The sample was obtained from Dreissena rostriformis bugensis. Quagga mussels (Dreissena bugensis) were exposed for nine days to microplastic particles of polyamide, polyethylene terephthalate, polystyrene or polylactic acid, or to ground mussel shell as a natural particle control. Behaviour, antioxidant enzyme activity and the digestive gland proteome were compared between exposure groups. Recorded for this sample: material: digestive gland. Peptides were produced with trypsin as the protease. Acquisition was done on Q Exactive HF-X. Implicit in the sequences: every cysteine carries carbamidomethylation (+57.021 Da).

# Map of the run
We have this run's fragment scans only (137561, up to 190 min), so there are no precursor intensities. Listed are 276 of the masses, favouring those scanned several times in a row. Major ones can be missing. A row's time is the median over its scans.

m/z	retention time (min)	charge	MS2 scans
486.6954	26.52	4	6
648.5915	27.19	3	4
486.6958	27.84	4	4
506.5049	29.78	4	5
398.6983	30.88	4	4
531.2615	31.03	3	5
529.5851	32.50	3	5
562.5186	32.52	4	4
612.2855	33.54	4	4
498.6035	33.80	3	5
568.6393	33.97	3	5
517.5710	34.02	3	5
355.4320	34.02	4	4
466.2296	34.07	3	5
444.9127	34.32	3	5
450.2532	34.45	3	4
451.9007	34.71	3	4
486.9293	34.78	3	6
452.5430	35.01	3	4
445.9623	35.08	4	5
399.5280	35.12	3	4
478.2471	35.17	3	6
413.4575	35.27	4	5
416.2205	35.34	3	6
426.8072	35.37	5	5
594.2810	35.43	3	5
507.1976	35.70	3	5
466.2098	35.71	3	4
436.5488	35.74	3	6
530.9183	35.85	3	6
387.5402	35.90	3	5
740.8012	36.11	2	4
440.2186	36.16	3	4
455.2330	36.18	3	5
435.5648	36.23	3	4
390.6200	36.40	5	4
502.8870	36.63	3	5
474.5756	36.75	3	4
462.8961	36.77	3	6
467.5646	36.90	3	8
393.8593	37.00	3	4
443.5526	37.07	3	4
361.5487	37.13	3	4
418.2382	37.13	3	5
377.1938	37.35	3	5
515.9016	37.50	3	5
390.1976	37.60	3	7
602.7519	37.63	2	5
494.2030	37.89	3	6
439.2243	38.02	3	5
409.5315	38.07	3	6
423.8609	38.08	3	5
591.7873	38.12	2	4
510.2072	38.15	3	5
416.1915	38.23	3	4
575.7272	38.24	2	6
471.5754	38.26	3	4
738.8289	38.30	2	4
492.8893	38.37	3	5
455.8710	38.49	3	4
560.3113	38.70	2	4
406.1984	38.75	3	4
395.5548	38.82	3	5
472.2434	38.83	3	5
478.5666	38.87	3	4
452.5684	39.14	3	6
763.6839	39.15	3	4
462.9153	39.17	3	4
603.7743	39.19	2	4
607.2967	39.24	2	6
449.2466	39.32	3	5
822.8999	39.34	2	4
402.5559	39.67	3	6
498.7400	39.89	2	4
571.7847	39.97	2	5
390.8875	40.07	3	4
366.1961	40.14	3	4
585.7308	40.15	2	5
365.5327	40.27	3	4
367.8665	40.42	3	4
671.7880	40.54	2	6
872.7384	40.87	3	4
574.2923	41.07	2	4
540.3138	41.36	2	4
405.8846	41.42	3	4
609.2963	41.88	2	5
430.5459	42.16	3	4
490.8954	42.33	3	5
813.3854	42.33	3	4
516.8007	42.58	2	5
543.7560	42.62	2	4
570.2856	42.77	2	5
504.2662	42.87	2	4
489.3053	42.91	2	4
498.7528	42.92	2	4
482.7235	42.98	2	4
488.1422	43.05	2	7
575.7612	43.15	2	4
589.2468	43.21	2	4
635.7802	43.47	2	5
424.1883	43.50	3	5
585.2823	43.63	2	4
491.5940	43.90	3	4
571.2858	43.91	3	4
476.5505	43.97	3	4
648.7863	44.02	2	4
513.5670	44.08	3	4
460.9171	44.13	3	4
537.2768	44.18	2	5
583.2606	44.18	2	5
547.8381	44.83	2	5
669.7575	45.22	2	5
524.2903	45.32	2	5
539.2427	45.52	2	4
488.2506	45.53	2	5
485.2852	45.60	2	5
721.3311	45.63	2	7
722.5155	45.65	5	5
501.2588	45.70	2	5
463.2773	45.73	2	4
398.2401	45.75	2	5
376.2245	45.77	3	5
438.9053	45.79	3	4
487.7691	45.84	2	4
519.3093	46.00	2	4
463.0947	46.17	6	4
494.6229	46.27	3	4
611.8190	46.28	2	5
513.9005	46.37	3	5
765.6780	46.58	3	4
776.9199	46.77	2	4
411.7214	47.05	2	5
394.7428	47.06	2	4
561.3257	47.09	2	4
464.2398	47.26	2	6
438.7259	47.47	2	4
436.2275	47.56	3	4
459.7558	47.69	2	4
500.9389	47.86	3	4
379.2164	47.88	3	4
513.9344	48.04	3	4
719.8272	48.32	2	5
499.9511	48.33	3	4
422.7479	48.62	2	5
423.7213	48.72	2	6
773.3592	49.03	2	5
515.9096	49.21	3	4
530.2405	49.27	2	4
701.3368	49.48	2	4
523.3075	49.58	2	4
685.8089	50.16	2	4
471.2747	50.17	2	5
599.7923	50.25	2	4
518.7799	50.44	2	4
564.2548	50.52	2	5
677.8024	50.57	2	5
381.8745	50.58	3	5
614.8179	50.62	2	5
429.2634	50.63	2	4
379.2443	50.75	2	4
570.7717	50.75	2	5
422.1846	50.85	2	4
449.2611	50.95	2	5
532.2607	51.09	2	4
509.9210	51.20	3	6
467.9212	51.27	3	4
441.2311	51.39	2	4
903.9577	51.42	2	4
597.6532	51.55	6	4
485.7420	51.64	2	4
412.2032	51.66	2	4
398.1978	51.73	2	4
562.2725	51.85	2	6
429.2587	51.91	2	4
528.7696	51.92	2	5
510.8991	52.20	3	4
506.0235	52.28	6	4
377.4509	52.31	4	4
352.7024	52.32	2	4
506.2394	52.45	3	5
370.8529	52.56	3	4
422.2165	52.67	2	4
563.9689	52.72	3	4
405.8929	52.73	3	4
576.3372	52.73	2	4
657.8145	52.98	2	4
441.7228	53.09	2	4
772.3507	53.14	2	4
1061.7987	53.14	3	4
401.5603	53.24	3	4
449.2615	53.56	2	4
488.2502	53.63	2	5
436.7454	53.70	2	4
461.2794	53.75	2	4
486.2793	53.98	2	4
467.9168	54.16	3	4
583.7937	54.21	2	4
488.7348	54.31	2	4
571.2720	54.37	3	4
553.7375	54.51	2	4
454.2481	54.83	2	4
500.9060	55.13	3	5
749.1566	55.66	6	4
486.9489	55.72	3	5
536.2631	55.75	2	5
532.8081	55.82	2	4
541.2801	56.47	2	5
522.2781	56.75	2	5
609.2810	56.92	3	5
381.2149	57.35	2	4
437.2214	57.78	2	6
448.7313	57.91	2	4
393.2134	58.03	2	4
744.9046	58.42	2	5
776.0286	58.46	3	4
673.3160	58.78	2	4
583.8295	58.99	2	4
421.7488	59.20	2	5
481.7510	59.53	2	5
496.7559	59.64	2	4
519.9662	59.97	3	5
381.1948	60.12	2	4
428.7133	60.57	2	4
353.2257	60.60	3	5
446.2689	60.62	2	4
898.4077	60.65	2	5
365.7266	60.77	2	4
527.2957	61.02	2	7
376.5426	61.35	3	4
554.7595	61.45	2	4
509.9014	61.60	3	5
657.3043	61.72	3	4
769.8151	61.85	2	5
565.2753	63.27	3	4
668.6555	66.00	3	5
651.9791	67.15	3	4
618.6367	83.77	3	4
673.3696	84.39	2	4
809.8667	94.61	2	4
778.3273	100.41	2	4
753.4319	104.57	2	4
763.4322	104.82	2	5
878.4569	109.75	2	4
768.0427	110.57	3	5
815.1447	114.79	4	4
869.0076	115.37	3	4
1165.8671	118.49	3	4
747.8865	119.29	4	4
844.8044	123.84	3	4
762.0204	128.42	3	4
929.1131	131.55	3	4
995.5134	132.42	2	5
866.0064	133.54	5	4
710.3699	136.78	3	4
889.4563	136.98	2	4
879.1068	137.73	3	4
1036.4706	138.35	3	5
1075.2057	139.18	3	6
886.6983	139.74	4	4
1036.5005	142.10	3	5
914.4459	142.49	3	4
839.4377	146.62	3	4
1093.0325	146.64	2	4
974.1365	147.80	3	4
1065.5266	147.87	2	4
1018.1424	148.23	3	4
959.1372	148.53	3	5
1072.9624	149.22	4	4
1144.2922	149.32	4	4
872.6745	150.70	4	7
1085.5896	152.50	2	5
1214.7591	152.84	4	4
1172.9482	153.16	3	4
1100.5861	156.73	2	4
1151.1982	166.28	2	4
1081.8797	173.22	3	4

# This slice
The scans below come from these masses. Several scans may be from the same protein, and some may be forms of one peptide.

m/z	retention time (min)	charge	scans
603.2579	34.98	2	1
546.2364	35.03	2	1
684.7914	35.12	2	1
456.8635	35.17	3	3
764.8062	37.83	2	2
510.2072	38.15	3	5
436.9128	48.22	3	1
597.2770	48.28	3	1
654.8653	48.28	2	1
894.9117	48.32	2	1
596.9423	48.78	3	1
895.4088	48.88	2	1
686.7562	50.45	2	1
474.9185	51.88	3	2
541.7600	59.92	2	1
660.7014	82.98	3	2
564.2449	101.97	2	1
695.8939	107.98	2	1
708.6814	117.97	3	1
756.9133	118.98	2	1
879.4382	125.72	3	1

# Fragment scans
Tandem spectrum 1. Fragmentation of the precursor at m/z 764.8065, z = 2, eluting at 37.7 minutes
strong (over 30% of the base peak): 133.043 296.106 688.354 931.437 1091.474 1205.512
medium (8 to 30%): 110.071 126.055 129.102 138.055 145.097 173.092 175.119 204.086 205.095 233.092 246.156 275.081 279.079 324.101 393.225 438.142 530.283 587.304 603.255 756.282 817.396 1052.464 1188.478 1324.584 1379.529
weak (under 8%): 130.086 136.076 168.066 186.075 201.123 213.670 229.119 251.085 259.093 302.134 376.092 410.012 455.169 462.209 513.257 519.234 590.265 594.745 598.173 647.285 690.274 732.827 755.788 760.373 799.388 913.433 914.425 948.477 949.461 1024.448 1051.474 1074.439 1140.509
Proposed peptides:
  CYNCNETGHFAR | 0.99
Peak labels: 296.106 (a2), 1205.512 (y10), 688.354 (y6), 931.437 (y8), 1091.474 (y9), 133.043 (a1), 587.304 (y5), 393.225 (y3), 246.156 (y2), 175.119 (y1), 438.142 (b3), 324.101 (b2), 817.396 (y7), 1188.478 (y10-NH3), 530.283 (y4), 275.081 (internal NC), 110.071 (H immonium), 603.255 (y10(2+)), 799.388 (y7-H2O), 136.076 (Y immonium), 1074.439 (y9-NH3), 598.173 (b4), 594.745 (y10-NH3(2+)), 913.433 (y8-H2O), 513.257 (y4-NH3)

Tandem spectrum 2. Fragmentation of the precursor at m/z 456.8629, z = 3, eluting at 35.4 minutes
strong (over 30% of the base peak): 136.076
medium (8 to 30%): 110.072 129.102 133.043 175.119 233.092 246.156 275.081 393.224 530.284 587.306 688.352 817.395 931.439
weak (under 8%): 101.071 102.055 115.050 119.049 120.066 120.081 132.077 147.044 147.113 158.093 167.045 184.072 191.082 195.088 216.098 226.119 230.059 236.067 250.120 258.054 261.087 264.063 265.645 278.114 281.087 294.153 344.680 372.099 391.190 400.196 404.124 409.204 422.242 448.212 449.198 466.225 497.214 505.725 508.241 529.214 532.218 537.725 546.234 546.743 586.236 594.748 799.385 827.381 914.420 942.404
Relative to scan 1, the neutral mass is about 160.03 Da lighter. Recurring here: scan 1's y1, y2, y3, y4, y5, y6, y7 and y8. Shifted by that mass: scan 1's b3 to 278.114 (b2 here).
Proposed peptides:
  YNCNETGHFAR | 0.99
Peak labels: 136.076 (Y immonium), 688.352 (y6), 587.306 (y5), 393.224 (y3), 817.395 (y7), 175.119 (y1), 931.439 (y8), 246.156 (y2), 530.284 (y4), 275.081 (internal NC), 133.043 (C(cam) immonium), 110.072 (H immonium), 265.645 (y4(2+)), 400.196 (y7-H2O(2+)), 537.725 (y9-NH3(2+)), 261.087 (b2-NH3), 278.114 (b2), 546.234 (y9(2+)), 344.680 (y6(2+)), 294.153 (y5(2+)), 799.385 (y7-H2O), 594.748 (y10-NH3(2+)), 102.055 (E immonium), 158.093 (y1-NH3), 404.124 (internal CNE), 120.081 (F immonium), 914.420 (y8-NH3), 250.120 (a2), 466.225 (y8(2+)), 195.088 (internal GH), 409.204 (y7(2+))

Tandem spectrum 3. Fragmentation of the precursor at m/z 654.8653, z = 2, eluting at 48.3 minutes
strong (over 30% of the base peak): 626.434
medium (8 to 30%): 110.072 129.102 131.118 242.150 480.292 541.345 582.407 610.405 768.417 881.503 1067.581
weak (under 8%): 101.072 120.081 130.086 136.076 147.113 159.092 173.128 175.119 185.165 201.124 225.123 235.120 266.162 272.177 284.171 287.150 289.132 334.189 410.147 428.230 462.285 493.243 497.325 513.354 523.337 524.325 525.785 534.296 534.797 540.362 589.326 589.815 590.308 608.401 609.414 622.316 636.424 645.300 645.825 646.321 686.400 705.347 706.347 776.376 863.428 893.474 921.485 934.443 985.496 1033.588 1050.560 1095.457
Proposed peptides:
  IQWICKPVHK | 0.99
Peak labels: 242.150 (b2), 1067.581 (y8), 480.292 (y4), 129.102 (y1-H2O), 768.417 (y6), 881.503 (y7), 110.072 (H immonium), 284.171 (y2), 147.113 (y1), 428.230 (b3), 225.123 (b2-NH3), 130.086 (y1-NH3), 589.815 (y9-NH3(2+)), 159.092 (W immonium), 334.189 (internal PVH), 266.162 (y2-H2O), 462.285 (y4-H2O), 534.797 (y8(2+) 13C), 534.296 (y8(2+)), 101.072 (Q immonium), 1050.560 (y8-NH3), 525.785 (y8-NH3(2+))

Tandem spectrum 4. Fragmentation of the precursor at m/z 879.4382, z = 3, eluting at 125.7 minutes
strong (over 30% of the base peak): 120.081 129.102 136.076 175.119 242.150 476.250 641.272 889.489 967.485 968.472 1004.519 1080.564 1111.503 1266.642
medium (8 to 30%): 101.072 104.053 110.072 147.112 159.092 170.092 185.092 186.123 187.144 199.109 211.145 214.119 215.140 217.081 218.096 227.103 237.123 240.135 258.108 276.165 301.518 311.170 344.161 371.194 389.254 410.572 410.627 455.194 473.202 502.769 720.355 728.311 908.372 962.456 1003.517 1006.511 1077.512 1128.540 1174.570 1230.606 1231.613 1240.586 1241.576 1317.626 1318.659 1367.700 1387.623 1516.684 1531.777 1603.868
Proposed peptides: none found

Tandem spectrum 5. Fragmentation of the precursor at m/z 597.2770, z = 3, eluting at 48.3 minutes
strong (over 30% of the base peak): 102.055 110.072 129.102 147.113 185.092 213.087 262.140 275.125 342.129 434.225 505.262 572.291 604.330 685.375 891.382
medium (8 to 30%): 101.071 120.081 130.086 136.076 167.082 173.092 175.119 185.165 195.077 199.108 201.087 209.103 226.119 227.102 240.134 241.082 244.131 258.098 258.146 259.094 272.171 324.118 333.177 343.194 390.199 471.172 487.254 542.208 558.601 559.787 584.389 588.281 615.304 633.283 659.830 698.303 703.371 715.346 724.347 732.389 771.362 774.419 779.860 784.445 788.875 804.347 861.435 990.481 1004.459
Proposed peptides:
  DPEEAEKEEQVATADK with an M+1 precursor | 0.99
Peak labels: 129.102 (y1-H2O), 185.092 (a2), 147.113 (y1), 505.262 (y5), 213.087 (b2), 434.225 (y4), 262.140 (y2), 102.055 (E immonium), 604.330 (y6), 342.129 (b3), 130.086 (y1-NH3), 715.346 (y13-H2O(2+)), 990.481 (y9), 724.347 (y13(2+)), 779.860 (y14-H2O(2+)), 333.177 (y3), 788.875 (y14(2+)), 240.134 (internal EK-H2O), 659.830 (y12(2+)), 559.787 (y10(2+)), 101.071 (Q immonium), 227.102 (internal PE), 861.435 (y8), 195.077 (b2-H2O), 471.172 (b4), 558.601 (y15(3+)), 732.389 (y7), 173.092 (internal AT), 244.131 (y2-H2O), 324.118 (b3-H2O), 199.108 (internal PE-CO), 487.254 (y5-H2O), 241.082 (internal EE-H2O), 258.146 (internal EK), 209.103 (y4-NH3(2+)), 542.208 (b5), 201.087 (internal EA), 259.094 (internal EE), 615.304 (y11-H2O(2+))

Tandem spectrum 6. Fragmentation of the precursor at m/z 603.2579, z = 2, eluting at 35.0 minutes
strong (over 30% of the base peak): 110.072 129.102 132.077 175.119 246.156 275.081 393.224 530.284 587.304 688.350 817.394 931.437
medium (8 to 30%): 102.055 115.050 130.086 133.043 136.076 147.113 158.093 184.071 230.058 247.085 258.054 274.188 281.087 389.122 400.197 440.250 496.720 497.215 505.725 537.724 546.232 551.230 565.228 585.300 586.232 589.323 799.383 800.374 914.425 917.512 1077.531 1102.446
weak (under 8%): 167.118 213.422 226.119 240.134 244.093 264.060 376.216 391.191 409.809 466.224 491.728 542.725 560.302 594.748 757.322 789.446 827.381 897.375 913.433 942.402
Against scan 2, the neutral mass is about 163.07 Da lighter. Shared peaks include scan 2's y3, y4, y5, y6, y7, y8, y8(2+) and y9(2+).
Proposed peptides:
  NCNETGHFAR | 0.99
Peak labels: 931.437 (y8), 688.350 (y6), 587.304 (y5), 275.081 (b2), 817.394 (y7), 175.119 (y1), 393.224 (y3), 110.072 (H immonium), 246.156 (y2), 530.284 (y4), 133.043 (C(cam) immonium), 799.383 (y7-H2O), 258.054 (b2-NH3), 537.724 (y9-NH3(2+)), 546.232 (y9(2+)), 800.374 (y7-NH3), 389.122 (b3), 247.085 (a2), 158.093 (y1-NH3), 400.197 (y7-H2O(2+)), 102.055 (E immonium), 594.748 (prec-NH3(2+)), 913.433 (y8-H2O), 466.224 (y8(2+)), 244.093 (internal NE)

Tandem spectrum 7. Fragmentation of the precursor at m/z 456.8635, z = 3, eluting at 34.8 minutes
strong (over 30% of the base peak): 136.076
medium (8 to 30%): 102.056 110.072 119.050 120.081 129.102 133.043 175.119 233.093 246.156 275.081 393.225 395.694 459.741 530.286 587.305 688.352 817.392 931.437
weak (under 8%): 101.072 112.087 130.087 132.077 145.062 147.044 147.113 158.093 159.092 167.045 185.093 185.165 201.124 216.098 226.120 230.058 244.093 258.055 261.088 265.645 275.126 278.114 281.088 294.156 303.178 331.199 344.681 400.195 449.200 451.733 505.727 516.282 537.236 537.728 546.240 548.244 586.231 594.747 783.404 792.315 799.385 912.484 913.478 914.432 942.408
Same precursor as scan 2. The peaks in common include scan 2's y4(2+), y5, y5(2+), y6, y6(2+), y7, y8 and y9(2+).
Proposed peptides:
  YNCNETGHFAR | 0.99
Peak labels: 136.076 (Y immonium), 110.072 (H immonium), 587.305 (y5), 175.119 (y1), 688.352 (y6), 393.225 (y3), 817.392 (y7), 133.043 (C(cam) immonium), 275.081 (internal NC), 530.286 (y4), 102.056 (E immonium), 246.156 (y2), 931.437 (y8), 120.081 (F immonium), 400.195 (y7-H2O(2+)), 265.645 (y4(2+)), 294.156 (y5(2+)), 278.114 (b2), 537.728 (y9-NH3(2+)), 344.681 (y6(2+)), 261.088 (b2-NH3), 594.747 (y10-NH3(2+)), 799.385 (y7-H2O), 158.093 (y1-NH3), 546.240 (y9(2+)), 537.236 (y9-H2O(2+)), 216.098 (internal NE-CO), 244.093 (internal NE), 112.087 (R-NH3 immonium)

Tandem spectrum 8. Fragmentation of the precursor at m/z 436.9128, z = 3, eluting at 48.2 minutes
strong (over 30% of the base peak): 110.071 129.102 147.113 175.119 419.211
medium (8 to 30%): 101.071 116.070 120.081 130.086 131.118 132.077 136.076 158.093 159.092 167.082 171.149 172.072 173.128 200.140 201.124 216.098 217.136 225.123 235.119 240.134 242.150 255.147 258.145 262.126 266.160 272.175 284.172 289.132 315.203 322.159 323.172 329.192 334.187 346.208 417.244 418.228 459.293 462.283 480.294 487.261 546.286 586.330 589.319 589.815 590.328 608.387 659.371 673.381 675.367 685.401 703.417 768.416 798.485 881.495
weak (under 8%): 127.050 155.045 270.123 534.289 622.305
Same neutral mass as scan 3, at another charge and at about the same time. Shared peaks include scan 3's b2, y1, y2, y4, y6, y7 and y8(2+).
Proposed peptides:
  IQWICKPVHK | 0.99
Peak labels: 129.102 (y1-H2O), 110.071 (H immonium), 147.113 (y1), 480.294 (y4), 130.086 (y1-NH3), 768.416 (y6), 284.172 (y2), 266.160 (y2-H2O), 159.092 (W immonium), 242.150 (b2), 225.123 (b2-NH3), 589.815 (y9-NH3(2+)), 881.495 (y7), 462.283 (y4-H2O), 101.071 (Q immonium), 334.187 (internal PVH), 608.387 (y5), 534.289 (y8(2+))
Probably mixed in: NCPHIVVGTPGR (3+), giving 175.119 (y1), 329.192 (y3), 487.261 (y5), 586.330 (y6), 685.401 (y7), 798.485 (y8)

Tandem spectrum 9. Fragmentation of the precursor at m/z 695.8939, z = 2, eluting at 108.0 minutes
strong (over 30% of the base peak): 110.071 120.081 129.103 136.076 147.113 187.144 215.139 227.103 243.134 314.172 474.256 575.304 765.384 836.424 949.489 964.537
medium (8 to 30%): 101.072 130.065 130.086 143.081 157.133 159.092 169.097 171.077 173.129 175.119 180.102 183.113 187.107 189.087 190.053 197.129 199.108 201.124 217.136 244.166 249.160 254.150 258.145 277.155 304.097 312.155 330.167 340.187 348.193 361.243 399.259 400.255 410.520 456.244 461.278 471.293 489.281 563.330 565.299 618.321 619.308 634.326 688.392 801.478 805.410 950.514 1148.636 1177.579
Proposed peptides:
  LEAIYLITPTEK | 0.99
Peak labels: 243.134 (b2), 314.172 (b3), 474.256 (y4), 129.103 (y1-H2O), 215.139 (a2), 964.537 (y8), 575.304 (y5), 136.076 (Y immonium), 147.113 (y1), 688.392 (y6), 801.478 (y7), 456.244 (y4-H2O), 130.086 (y1-NH3), 348.193 (internal AIY), 461.278 (internal AIYL), 258.145 (y2-H2O)

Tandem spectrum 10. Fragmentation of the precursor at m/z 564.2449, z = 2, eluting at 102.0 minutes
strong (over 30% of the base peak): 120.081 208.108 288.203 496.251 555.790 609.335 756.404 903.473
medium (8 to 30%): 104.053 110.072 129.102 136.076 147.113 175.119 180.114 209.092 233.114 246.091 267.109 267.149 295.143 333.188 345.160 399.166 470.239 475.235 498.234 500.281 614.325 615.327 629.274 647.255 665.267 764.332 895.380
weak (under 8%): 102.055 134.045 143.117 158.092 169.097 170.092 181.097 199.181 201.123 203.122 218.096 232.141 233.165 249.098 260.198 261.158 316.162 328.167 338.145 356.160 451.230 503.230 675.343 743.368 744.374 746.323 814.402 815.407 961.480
Proposed peptides:
  EHPWDVMVD | 0.70
  something else | 0.30
Peak labels: 764.332 (b6), 104.053 (M immonium), 233.114 (y2), 110.072 (H immonium), 895.380 (b7), 665.267 (b5), 267.109 (b2), 647.255 (b5-H2O), 746.323 (b6-H2O), 102.055 (a1), 249.098 (b2-H2O), 134.045 (y1)

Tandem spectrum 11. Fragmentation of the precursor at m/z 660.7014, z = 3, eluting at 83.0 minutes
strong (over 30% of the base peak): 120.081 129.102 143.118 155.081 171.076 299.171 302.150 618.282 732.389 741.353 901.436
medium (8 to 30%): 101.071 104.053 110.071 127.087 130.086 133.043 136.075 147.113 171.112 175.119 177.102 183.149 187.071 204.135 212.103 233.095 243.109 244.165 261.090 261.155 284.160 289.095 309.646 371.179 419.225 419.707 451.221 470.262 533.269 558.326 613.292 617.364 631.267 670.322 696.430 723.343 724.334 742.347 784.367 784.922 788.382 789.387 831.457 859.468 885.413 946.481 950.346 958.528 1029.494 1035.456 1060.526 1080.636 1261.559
Proposed peptides:
  AVQLPNQGTLVFNKPEPK | 0.90
Peak labels: 120.081 (F immonium), 129.102 (y1-H2O), 299.171 (b3), 143.118 (a2), 784.922 (y14(2+)), 244.165 (y2), 101.071 (Q immonium), 171.112 (b2), 147.113 (y1), 470.262 (y4), 859.468 (y7), 130.086 (y1-NH3), 958.528 (y8)

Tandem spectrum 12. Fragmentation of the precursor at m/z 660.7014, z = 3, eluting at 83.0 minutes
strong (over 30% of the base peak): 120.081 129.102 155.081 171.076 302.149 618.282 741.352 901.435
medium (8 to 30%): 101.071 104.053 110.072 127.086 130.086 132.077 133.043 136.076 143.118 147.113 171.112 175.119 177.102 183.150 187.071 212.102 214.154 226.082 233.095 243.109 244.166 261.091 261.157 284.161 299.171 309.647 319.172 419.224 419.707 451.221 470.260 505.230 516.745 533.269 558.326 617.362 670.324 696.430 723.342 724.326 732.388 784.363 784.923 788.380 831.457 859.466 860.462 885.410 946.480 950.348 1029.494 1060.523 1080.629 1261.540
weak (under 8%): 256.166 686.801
Same precursor as scan 11 and at about the same time. Shared peaks include that scan's b2, b3, y1, y2, y4, y7 and y14(2+).
Proposed peptides:
  AVQLPNQGTLVFNKPEPK | 0.90
Peak labels: 120.081 (F immonium), 129.102 (y1-H2O), 299.171 (b3), 143.118 (a2), 244.166 (y2), 101.071 (Q immonium), 784.923 (y14(2+)), 171.112 (b2), 147.113 (y1), 860.462 (b16-NH3(2+)), 130.086 (y1-NH3), 859.466 (y7), 470.260 (y4)

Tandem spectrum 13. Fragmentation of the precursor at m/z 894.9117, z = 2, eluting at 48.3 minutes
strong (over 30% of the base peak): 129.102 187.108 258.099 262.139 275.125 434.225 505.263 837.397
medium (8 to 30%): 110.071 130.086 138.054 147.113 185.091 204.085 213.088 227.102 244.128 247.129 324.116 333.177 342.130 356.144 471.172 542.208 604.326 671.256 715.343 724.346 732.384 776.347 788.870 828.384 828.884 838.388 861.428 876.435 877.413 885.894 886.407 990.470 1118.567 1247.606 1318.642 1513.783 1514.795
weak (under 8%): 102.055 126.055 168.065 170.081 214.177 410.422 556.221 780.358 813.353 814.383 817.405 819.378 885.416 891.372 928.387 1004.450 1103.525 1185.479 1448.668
Proposed peptides:
  DPEEAEKEEQVATADK | 0.99
Peak labels: 837.397 (y15(2+)), 505.263 (y5), 129.102 (y1-H2O), 262.139 (y2), 434.225 (y4), 333.177 (y3), 542.208 (b5), 471.172 (b4), 990.470 (y9), 342.130 (b3), 1118.567 (y10), 147.113 (y1), 886.407 (prec-NH3(2+)), 213.088 (b2), 671.256 (b6), 1318.642 (y12), 1247.606 (y11), 356.144 (internal PEE), 185.091 (a2), 604.326 (y6), 724.346 (y13(2+)), 861.428 (y8), 828.884 (y15-NH3(2+)), 885.894 (prec-H2O(2+)), 828.384 (y15-H2O(2+)), 324.116 (b3-H2O), 732.384 (y7), 227.102 (internal PE), 715.343 (y13-H2O(2+)), 244.128 (y2-H2O), 788.870 (y14(2+)), 130.086 (y1-NH3), 102.055 (E immonium), 1185.479 (b10), 928.387 (b8), 813.353 (b15-NH3(2+)), 780.358 (y14-NH3(2+)), 556.221 (internal PEEAE)

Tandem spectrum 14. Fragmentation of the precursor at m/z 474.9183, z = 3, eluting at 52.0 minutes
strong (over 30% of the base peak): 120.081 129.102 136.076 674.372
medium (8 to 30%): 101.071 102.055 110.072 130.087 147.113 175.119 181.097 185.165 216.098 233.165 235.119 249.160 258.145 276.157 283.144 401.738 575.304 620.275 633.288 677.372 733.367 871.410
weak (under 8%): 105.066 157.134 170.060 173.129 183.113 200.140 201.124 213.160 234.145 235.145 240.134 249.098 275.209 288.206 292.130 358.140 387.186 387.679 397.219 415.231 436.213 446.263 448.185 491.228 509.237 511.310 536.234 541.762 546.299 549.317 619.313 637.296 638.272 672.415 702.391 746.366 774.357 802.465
Proposed peptides:
  LVQHAQIPMEEK | 0.99
Peak labels: 129.102 (y1-H2O), 147.113 (y1), 633.288 (y5), 130.087 (y1-NH3), 185.165 (a2), 110.072 (H immonium), 101.071 (Q immonium), 677.372 (b6), 258.145 (y2-H2O), 102.055 (E immonium), 276.157 (y2), 213.160 (b2), 536.234 (y4), 549.317 (b5), 387.186 (y3-H2O), 358.140 (internal PME), 541.762 (y9(2+)), 746.366 (y6)

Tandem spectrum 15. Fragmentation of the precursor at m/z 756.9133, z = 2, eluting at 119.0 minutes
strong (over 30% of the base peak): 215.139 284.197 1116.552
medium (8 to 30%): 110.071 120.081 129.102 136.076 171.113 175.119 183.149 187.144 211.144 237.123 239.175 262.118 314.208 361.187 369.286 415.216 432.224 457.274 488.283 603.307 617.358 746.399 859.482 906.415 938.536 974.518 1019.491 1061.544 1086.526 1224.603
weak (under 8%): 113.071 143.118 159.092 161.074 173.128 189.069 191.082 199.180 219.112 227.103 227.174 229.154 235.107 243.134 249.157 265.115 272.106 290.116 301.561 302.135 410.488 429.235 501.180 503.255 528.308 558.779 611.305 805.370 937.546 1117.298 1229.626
Proposed peptides:
  IGLIPLTSDDVVDR | 0.99
Peak labels: 1116.552 (y10), 284.197 (b3), 175.119 (y1), 171.113 (b2), 906.415 (y8), 603.307 (y5), 1019.491 (y9), 488.283 (y4), 143.118 (a2), 805.370 (y7), 558.779 (y10(2+)), 1229.626 (y11)

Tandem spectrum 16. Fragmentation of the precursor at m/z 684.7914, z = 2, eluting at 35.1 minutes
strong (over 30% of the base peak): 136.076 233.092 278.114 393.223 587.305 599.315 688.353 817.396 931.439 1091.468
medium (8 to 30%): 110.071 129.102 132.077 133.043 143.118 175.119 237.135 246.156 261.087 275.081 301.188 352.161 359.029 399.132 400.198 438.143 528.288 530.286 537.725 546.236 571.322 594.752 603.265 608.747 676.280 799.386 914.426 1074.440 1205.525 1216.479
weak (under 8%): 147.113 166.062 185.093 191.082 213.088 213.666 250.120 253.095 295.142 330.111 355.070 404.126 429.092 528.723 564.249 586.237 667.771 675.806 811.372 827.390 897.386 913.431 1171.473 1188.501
The same neutral mass as scan 7, at another charge and at about the same time. Shared peaks include that scan's y2, y3, y4, y5, y6, y7, y8 and y9(2+).
Proposed peptides:
  YNCNETGHFAR | 0.99
Peak labels: 136.076 (Y immonium), 688.353 (y6), 931.439 (y8), 1091.468 (y9), 587.305 (y5), 817.396 (y7), 278.114 (b2), 393.223 (y3), 175.119 (y1), 133.043 (C(cam) immonium), 275.081 (internal NC), 246.156 (y2), 530.286 (y4), 537.725 (y9-NH3(2+)), 799.386 (y7-H2O), 546.236 (y9(2+)), 1074.440 (y9-NH3), 261.087 (b2-NH3), 438.143 (b3), 110.071 (H immonium), 594.752 (y10-NH3(2+)), 603.265 (y10(2+)), 676.280 (prec-NH3(2+)), 400.198 (y7-H2O(2+)), 250.120 (a2), 404.126 (internal CNE), 913.431 (y8-H2O)

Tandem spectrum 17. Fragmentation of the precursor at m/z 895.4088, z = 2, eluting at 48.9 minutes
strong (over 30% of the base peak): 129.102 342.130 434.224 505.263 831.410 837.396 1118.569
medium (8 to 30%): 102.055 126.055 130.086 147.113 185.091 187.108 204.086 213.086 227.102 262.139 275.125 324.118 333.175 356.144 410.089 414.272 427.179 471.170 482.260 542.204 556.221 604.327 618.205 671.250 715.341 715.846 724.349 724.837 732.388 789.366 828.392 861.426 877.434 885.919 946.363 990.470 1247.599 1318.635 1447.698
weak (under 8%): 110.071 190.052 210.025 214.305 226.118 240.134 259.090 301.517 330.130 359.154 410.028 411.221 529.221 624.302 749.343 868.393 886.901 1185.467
Proposed peptides:
  DPEEAEKEEQVATADK with an M+1 precursor | 0.99
Peak labels: 837.396 (y15(2+)), 505.263 (y5), 434.224 (y4), 342.130 (b3), 1118.569 (y10), 129.102 (y1-H2O), 333.175 (y3), 262.139 (y2), 542.204 (b5), 990.470 (y9), 471.170 (b4), 147.113 (y1), 1318.635 (y12), 213.086 (b2), 1247.599 (y11), 671.250 (b6), 604.327 (y6), 130.086 (y1-NH3), 185.091 (a2), 324.118 (b3-H2O), 861.426 (y8), 356.144 (internal PEE), 724.349 (y13(2+)), 427.179 (internal PEEA), 227.102 (internal PE), 885.919 (prec-H2O(2+)), 1447.698 (y13), 732.388 (y7), 828.392 (y15-H2O(2+)), 102.055 (E immonium), 715.846 (y13-NH3(2+)), 556.221 (internal PEEAE), 715.341 (y13-H2O(2+)), 529.221 (b9(2+)), 624.302 (y11(2+)), 359.154 (internal ATAD), 330.130 (internal EEA), 259.090 (internal EE)

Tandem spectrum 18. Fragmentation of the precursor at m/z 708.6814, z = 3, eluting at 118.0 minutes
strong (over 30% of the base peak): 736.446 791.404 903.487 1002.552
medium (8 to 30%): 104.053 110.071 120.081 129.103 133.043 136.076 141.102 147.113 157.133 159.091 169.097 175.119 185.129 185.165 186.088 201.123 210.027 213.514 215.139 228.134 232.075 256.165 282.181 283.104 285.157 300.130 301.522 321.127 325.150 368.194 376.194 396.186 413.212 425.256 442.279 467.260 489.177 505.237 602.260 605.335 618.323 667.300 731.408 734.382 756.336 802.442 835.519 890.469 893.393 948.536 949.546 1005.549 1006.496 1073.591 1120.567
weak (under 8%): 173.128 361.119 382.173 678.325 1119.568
Proposed peptides:
  CAEQIATLCATLGEYPAVR with an M+1 precursor | 0.99
Peak labels: 791.404 (y7), 175.119 (y1), 605.335 (y5), 136.076 (Y immonium), 133.043 (a1), 602.260 (b5), 232.075 (b2), 756.336 (b7-H2O), 734.382 (y6), 442.279 (y4), 489.177 (b4), 361.119 (b3)

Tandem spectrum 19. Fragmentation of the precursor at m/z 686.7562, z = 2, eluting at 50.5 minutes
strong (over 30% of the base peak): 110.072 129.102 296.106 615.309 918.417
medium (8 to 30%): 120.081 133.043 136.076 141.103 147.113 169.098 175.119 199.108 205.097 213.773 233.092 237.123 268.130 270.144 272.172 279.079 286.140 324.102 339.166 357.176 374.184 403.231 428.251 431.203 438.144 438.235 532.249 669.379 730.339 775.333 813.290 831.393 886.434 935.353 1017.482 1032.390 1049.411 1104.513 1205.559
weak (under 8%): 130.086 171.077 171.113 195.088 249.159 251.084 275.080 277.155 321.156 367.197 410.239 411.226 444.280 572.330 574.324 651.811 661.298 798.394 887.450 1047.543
Compared with scan 1, this peptide measures about 156.10 Da lighter. Recurring here: scan 1's b2 and b3. Moved by the same mass: scan 1's y3 to 237.123 (y2 here), y4 to 374.184 (y3 here), y5 to 431.203 (y4 here), y6 to 532.249 (y5 here), y7 to 661.298 (y6 here).
Proposed peptides:
  CYNCNETGHFA | 0.99
Peak labels: 296.106 (a2), 110.072 (H immonium), 133.043 (a1), 136.076 (Y immonium), 1049.411 (y9), 324.102 (b2), 532.249 (y5), 374.184 (y3), 431.203 (y4), 120.081 (F immonium), 438.144 (b3), 935.353 (y8), 237.123 (y2), 775.333 (y7), 1032.390 (y9-NH3), 661.298 (y6)

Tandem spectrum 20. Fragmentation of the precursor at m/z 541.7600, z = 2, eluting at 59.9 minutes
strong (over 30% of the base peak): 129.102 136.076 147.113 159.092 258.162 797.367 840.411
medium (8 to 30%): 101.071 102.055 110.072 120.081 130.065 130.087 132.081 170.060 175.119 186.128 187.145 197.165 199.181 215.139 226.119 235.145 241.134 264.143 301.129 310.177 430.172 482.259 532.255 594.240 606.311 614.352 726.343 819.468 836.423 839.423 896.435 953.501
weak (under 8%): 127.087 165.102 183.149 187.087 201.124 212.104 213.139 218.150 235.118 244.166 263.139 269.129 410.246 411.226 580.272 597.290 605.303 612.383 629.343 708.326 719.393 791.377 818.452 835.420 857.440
Proposed peptides:
  WVAEDATYK | 0.99
Peak labels: 129.102 (y1-H2O), 147.113 (y1), 136.076 (Y immonium), 258.162 (a2), 797.367 (y7), 159.092 (W immonium), 130.087 (y1-NH3), 310.177 (y2), 102.055 (E immonium), 896.435 (y8), 482.259 (y4), 726.343 (y6), 411.226 (y3), 597.290 (y5), 708.326 (y6-H2O), 580.272 (y5-NH3)

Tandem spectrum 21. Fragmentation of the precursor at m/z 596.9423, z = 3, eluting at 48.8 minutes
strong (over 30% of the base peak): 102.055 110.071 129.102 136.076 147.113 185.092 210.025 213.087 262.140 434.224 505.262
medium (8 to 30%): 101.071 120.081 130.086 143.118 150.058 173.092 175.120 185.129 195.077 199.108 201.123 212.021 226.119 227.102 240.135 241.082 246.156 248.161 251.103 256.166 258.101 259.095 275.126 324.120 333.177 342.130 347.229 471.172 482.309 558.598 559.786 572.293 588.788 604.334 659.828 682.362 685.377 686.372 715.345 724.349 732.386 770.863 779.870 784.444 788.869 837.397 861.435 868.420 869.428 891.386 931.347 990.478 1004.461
Same neutral mass as scan 13, at another charge and at about the same time. The peaks in common include that scan's y5, y6, y7, y8, y9, y13(2+), y14(2+) and y15(2+).
Proposed peptides:
  DPEEAEKEEQVATADK | 0.99
Peak labels: 129.102 (y1-H2O), 185.092 (a2), 505.262 (y5), 147.113 (y1), 213.087 (b2), 102.055 (E immonium), 262.140 (y2), 434.224 (y4), 130.086 (y1-NH3), 604.334 (y6), 715.345 (y13-H2O(2+)), 333.177 (y3), 990.478 (y9), 724.349 (y13(2+)), 342.130 (b3), 779.870 (y14-H2O(2+)), 861.435 (y8), 732.386 (y7), 101.071 (Q immonium), 227.102 (internal PE), 241.082 (internal EE-H2O), 173.092 (internal AT), 471.172 (b4), 195.077 (b2-H2O), 788.869 (y14(2+)), 837.397 (y15(2+)), 199.108 (internal PE-CO), 659.828 (y12(2+)), 558.598 (y15(3+)), 559.786 (y10(2+)), 324.120 (b3-H2O), 259.095 (internal EE)

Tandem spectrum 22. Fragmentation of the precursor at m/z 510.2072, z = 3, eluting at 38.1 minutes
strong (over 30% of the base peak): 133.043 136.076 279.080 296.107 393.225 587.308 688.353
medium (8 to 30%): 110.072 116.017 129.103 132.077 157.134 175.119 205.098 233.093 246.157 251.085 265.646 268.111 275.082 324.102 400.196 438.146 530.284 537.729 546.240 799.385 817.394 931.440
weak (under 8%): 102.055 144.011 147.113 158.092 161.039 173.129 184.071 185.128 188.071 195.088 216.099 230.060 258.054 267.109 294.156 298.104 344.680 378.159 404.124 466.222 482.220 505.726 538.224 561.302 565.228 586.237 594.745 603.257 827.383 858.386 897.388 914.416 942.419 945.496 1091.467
Same neutral mass as scan 1, in a different charge state and at about the same time. The peaks in common include scan 1's y3, y4, y5, y6, y7, y8, y9 and y10(2+).
Proposed peptides:
  CYNCNETGHFAR | 0.99
Peak labels: 296.107 (a2), 133.043 (a1), 587.308 (y5), 688.353 (y6), 393.225 (y3), 136.076 (Y immonium), 110.072 (H immonium), 175.119 (y1), 931.440 (y8), 530.284 (y4), 275.082 (internal NC), 246.157 (y2), 817.394 (y7), 265.646 (y4(2+)), 324.102 (b2), 546.240 (y9(2+)), 400.196 (y7-H2O(2+)), 537.729 (y9-NH3(2+)), 438.146 (b3), 799.385 (y7-H2O), 594.745 (y10-NH3(2+)), 344.680 (y6(2+)), 102.055 (E immonium), 294.156 (y5(2+)), 914.416 (y8-NH3), 466.222 (y8(2+)), 1091.467 (y9), 158.092 (y1-NH3), 404.124 (internal CNE), 603.257 (y10(2+)), 195.088 (internal GH)

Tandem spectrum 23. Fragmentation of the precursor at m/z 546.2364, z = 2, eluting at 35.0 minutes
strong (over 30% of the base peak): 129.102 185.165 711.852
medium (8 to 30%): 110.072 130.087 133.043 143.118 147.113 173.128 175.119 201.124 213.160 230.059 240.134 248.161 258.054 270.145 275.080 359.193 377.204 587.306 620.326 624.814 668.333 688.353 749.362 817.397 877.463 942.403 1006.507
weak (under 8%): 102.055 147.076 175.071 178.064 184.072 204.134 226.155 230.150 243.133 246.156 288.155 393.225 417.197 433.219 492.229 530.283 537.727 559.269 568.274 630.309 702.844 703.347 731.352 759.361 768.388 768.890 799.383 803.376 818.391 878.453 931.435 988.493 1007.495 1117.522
Against scan 6, this peptide measures about 114.04 Da lighter. The peaks in common include scan 6's y1, y2, y3, y4, y5, y6, y7 and y8. Shifted by that mass: scan 6's b3 to 275.080 (b2 here).
Proposed peptides:
  CNETGHFAR | 0.99
Peak labels: 133.043 (a1), 688.353 (y6), 817.397 (y7), 110.072 (H immonium), 587.306 (y5), 175.119 (y1), 275.080 (b2), 258.054 (b2-NH3), 393.225 (y3), 931.435 (y8), 537.727 (prec-NH3(2+)), 246.156 (y2), 799.383 (y7-H2O), 530.283 (y4), 102.055 (E immonium)

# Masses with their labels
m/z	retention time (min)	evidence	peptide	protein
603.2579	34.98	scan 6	NCNETGHFAR	CCHC-type domain-containing protein (A0A9D4EBU8)
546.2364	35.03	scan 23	CNETGHFAR	CCHC-type domain-containing protein (A0A9D4EBU8)
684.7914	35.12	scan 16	YNCNETGHFAR	CCHC-type domain-containing protein (A0A9D4EBU8)
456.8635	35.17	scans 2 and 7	YNCNETGHFAR	CCHC-type domain-containing protein (A0A9D4EBU8)
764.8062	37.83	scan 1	CYNCNETGHFAR	CCHC-type domain-containing protein (A0A9D4EBU8)
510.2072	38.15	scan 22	CYNCNETGHFAR	CCHC-type domain-containing protein (A0A9D4EBU8)
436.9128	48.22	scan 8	IQWICKPVHK	Ribosomal protein L15 (A0A9D4S0M6)
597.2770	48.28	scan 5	DPEEAEKEEQVATADK with an M+1 precursor	Small ribosomal subunit protein uS2 (A0A9D4REK5)
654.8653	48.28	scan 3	IQWICKPVHK	Ribosomal protein L15 (A0A9D4S0M6)
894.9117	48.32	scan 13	DPEEAEKEEQVATADK	Small ribosomal subunit protein uS2 (A0A9D4REK5)
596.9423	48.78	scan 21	DPEEAEKEEQVATADK	Small ribosomal subunit protein uS2 (A0A9D4REK5)
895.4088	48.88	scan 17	DPEEAEKEEQVATADK with an M+1 precursor	Small ribosomal subunit protein uS2 (A0A9D4REK5)
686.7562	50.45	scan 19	CYNCNETGHFA	CCHC-type domain-containing protein (A0A9D4EBU8)
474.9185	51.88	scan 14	LVQHAQIPMEEK	Syntaxin-binding protein 1 (A0A9D4IMD6)
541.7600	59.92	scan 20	WVAEDATYK	Ribosomal protein L15 (A0A9D4S0M6)
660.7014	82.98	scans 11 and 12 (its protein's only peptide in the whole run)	AVQLPNQGTLVFNKPEPK	Neuroglian (A0A9D4K1B0) (rests on one peptide)
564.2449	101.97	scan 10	EHPWDVMVD (uncertain)	Small ribosomal subunit protein uS2 (A0A9D4REK5), if the peptide is right
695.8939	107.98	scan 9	LEAIYLITPTEK	Syntaxin-binding protein 1 (A0A9D4IMD6)
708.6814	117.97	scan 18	CAEQIATLCATLGEYPAVR with an M+1 precursor	Syntaxin-binding protein 1 (A0A9D4IMD6)
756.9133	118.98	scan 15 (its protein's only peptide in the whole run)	IGLIPLTSDDVVDR	DNA-directed RNA polymerase II subunit RPB3 (A0A9D4EBJ7) (rests on one peptide)
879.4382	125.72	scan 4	no label	-

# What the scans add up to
- Scans 1, 2, 6, 7, 16, 19, 22 and 23: 5 peptides of CCHC-type domain-containing protein (DPMN_179132, A0A9D4EBU8, Dreissena polymorpha). These scans cover residues 130-141 of its 210 residues.
- Scans 3, 8 and 20: 2 peptides of Ribosomal protein L15 (DPMN_010003, A0A9D4S0M6, Dreissena polymorpha). These scans cover residues 120-128 and 148-157 of its 204 residues.
- Scans 9, 14 and 18: 3 peptides of Syntaxin-binding protein 1 (DPMN_179480, A0A9D4IMD6, Dreissena polymorpha). These scans cover residues 68-79, 169-187 and 423-434 of its 618 residues.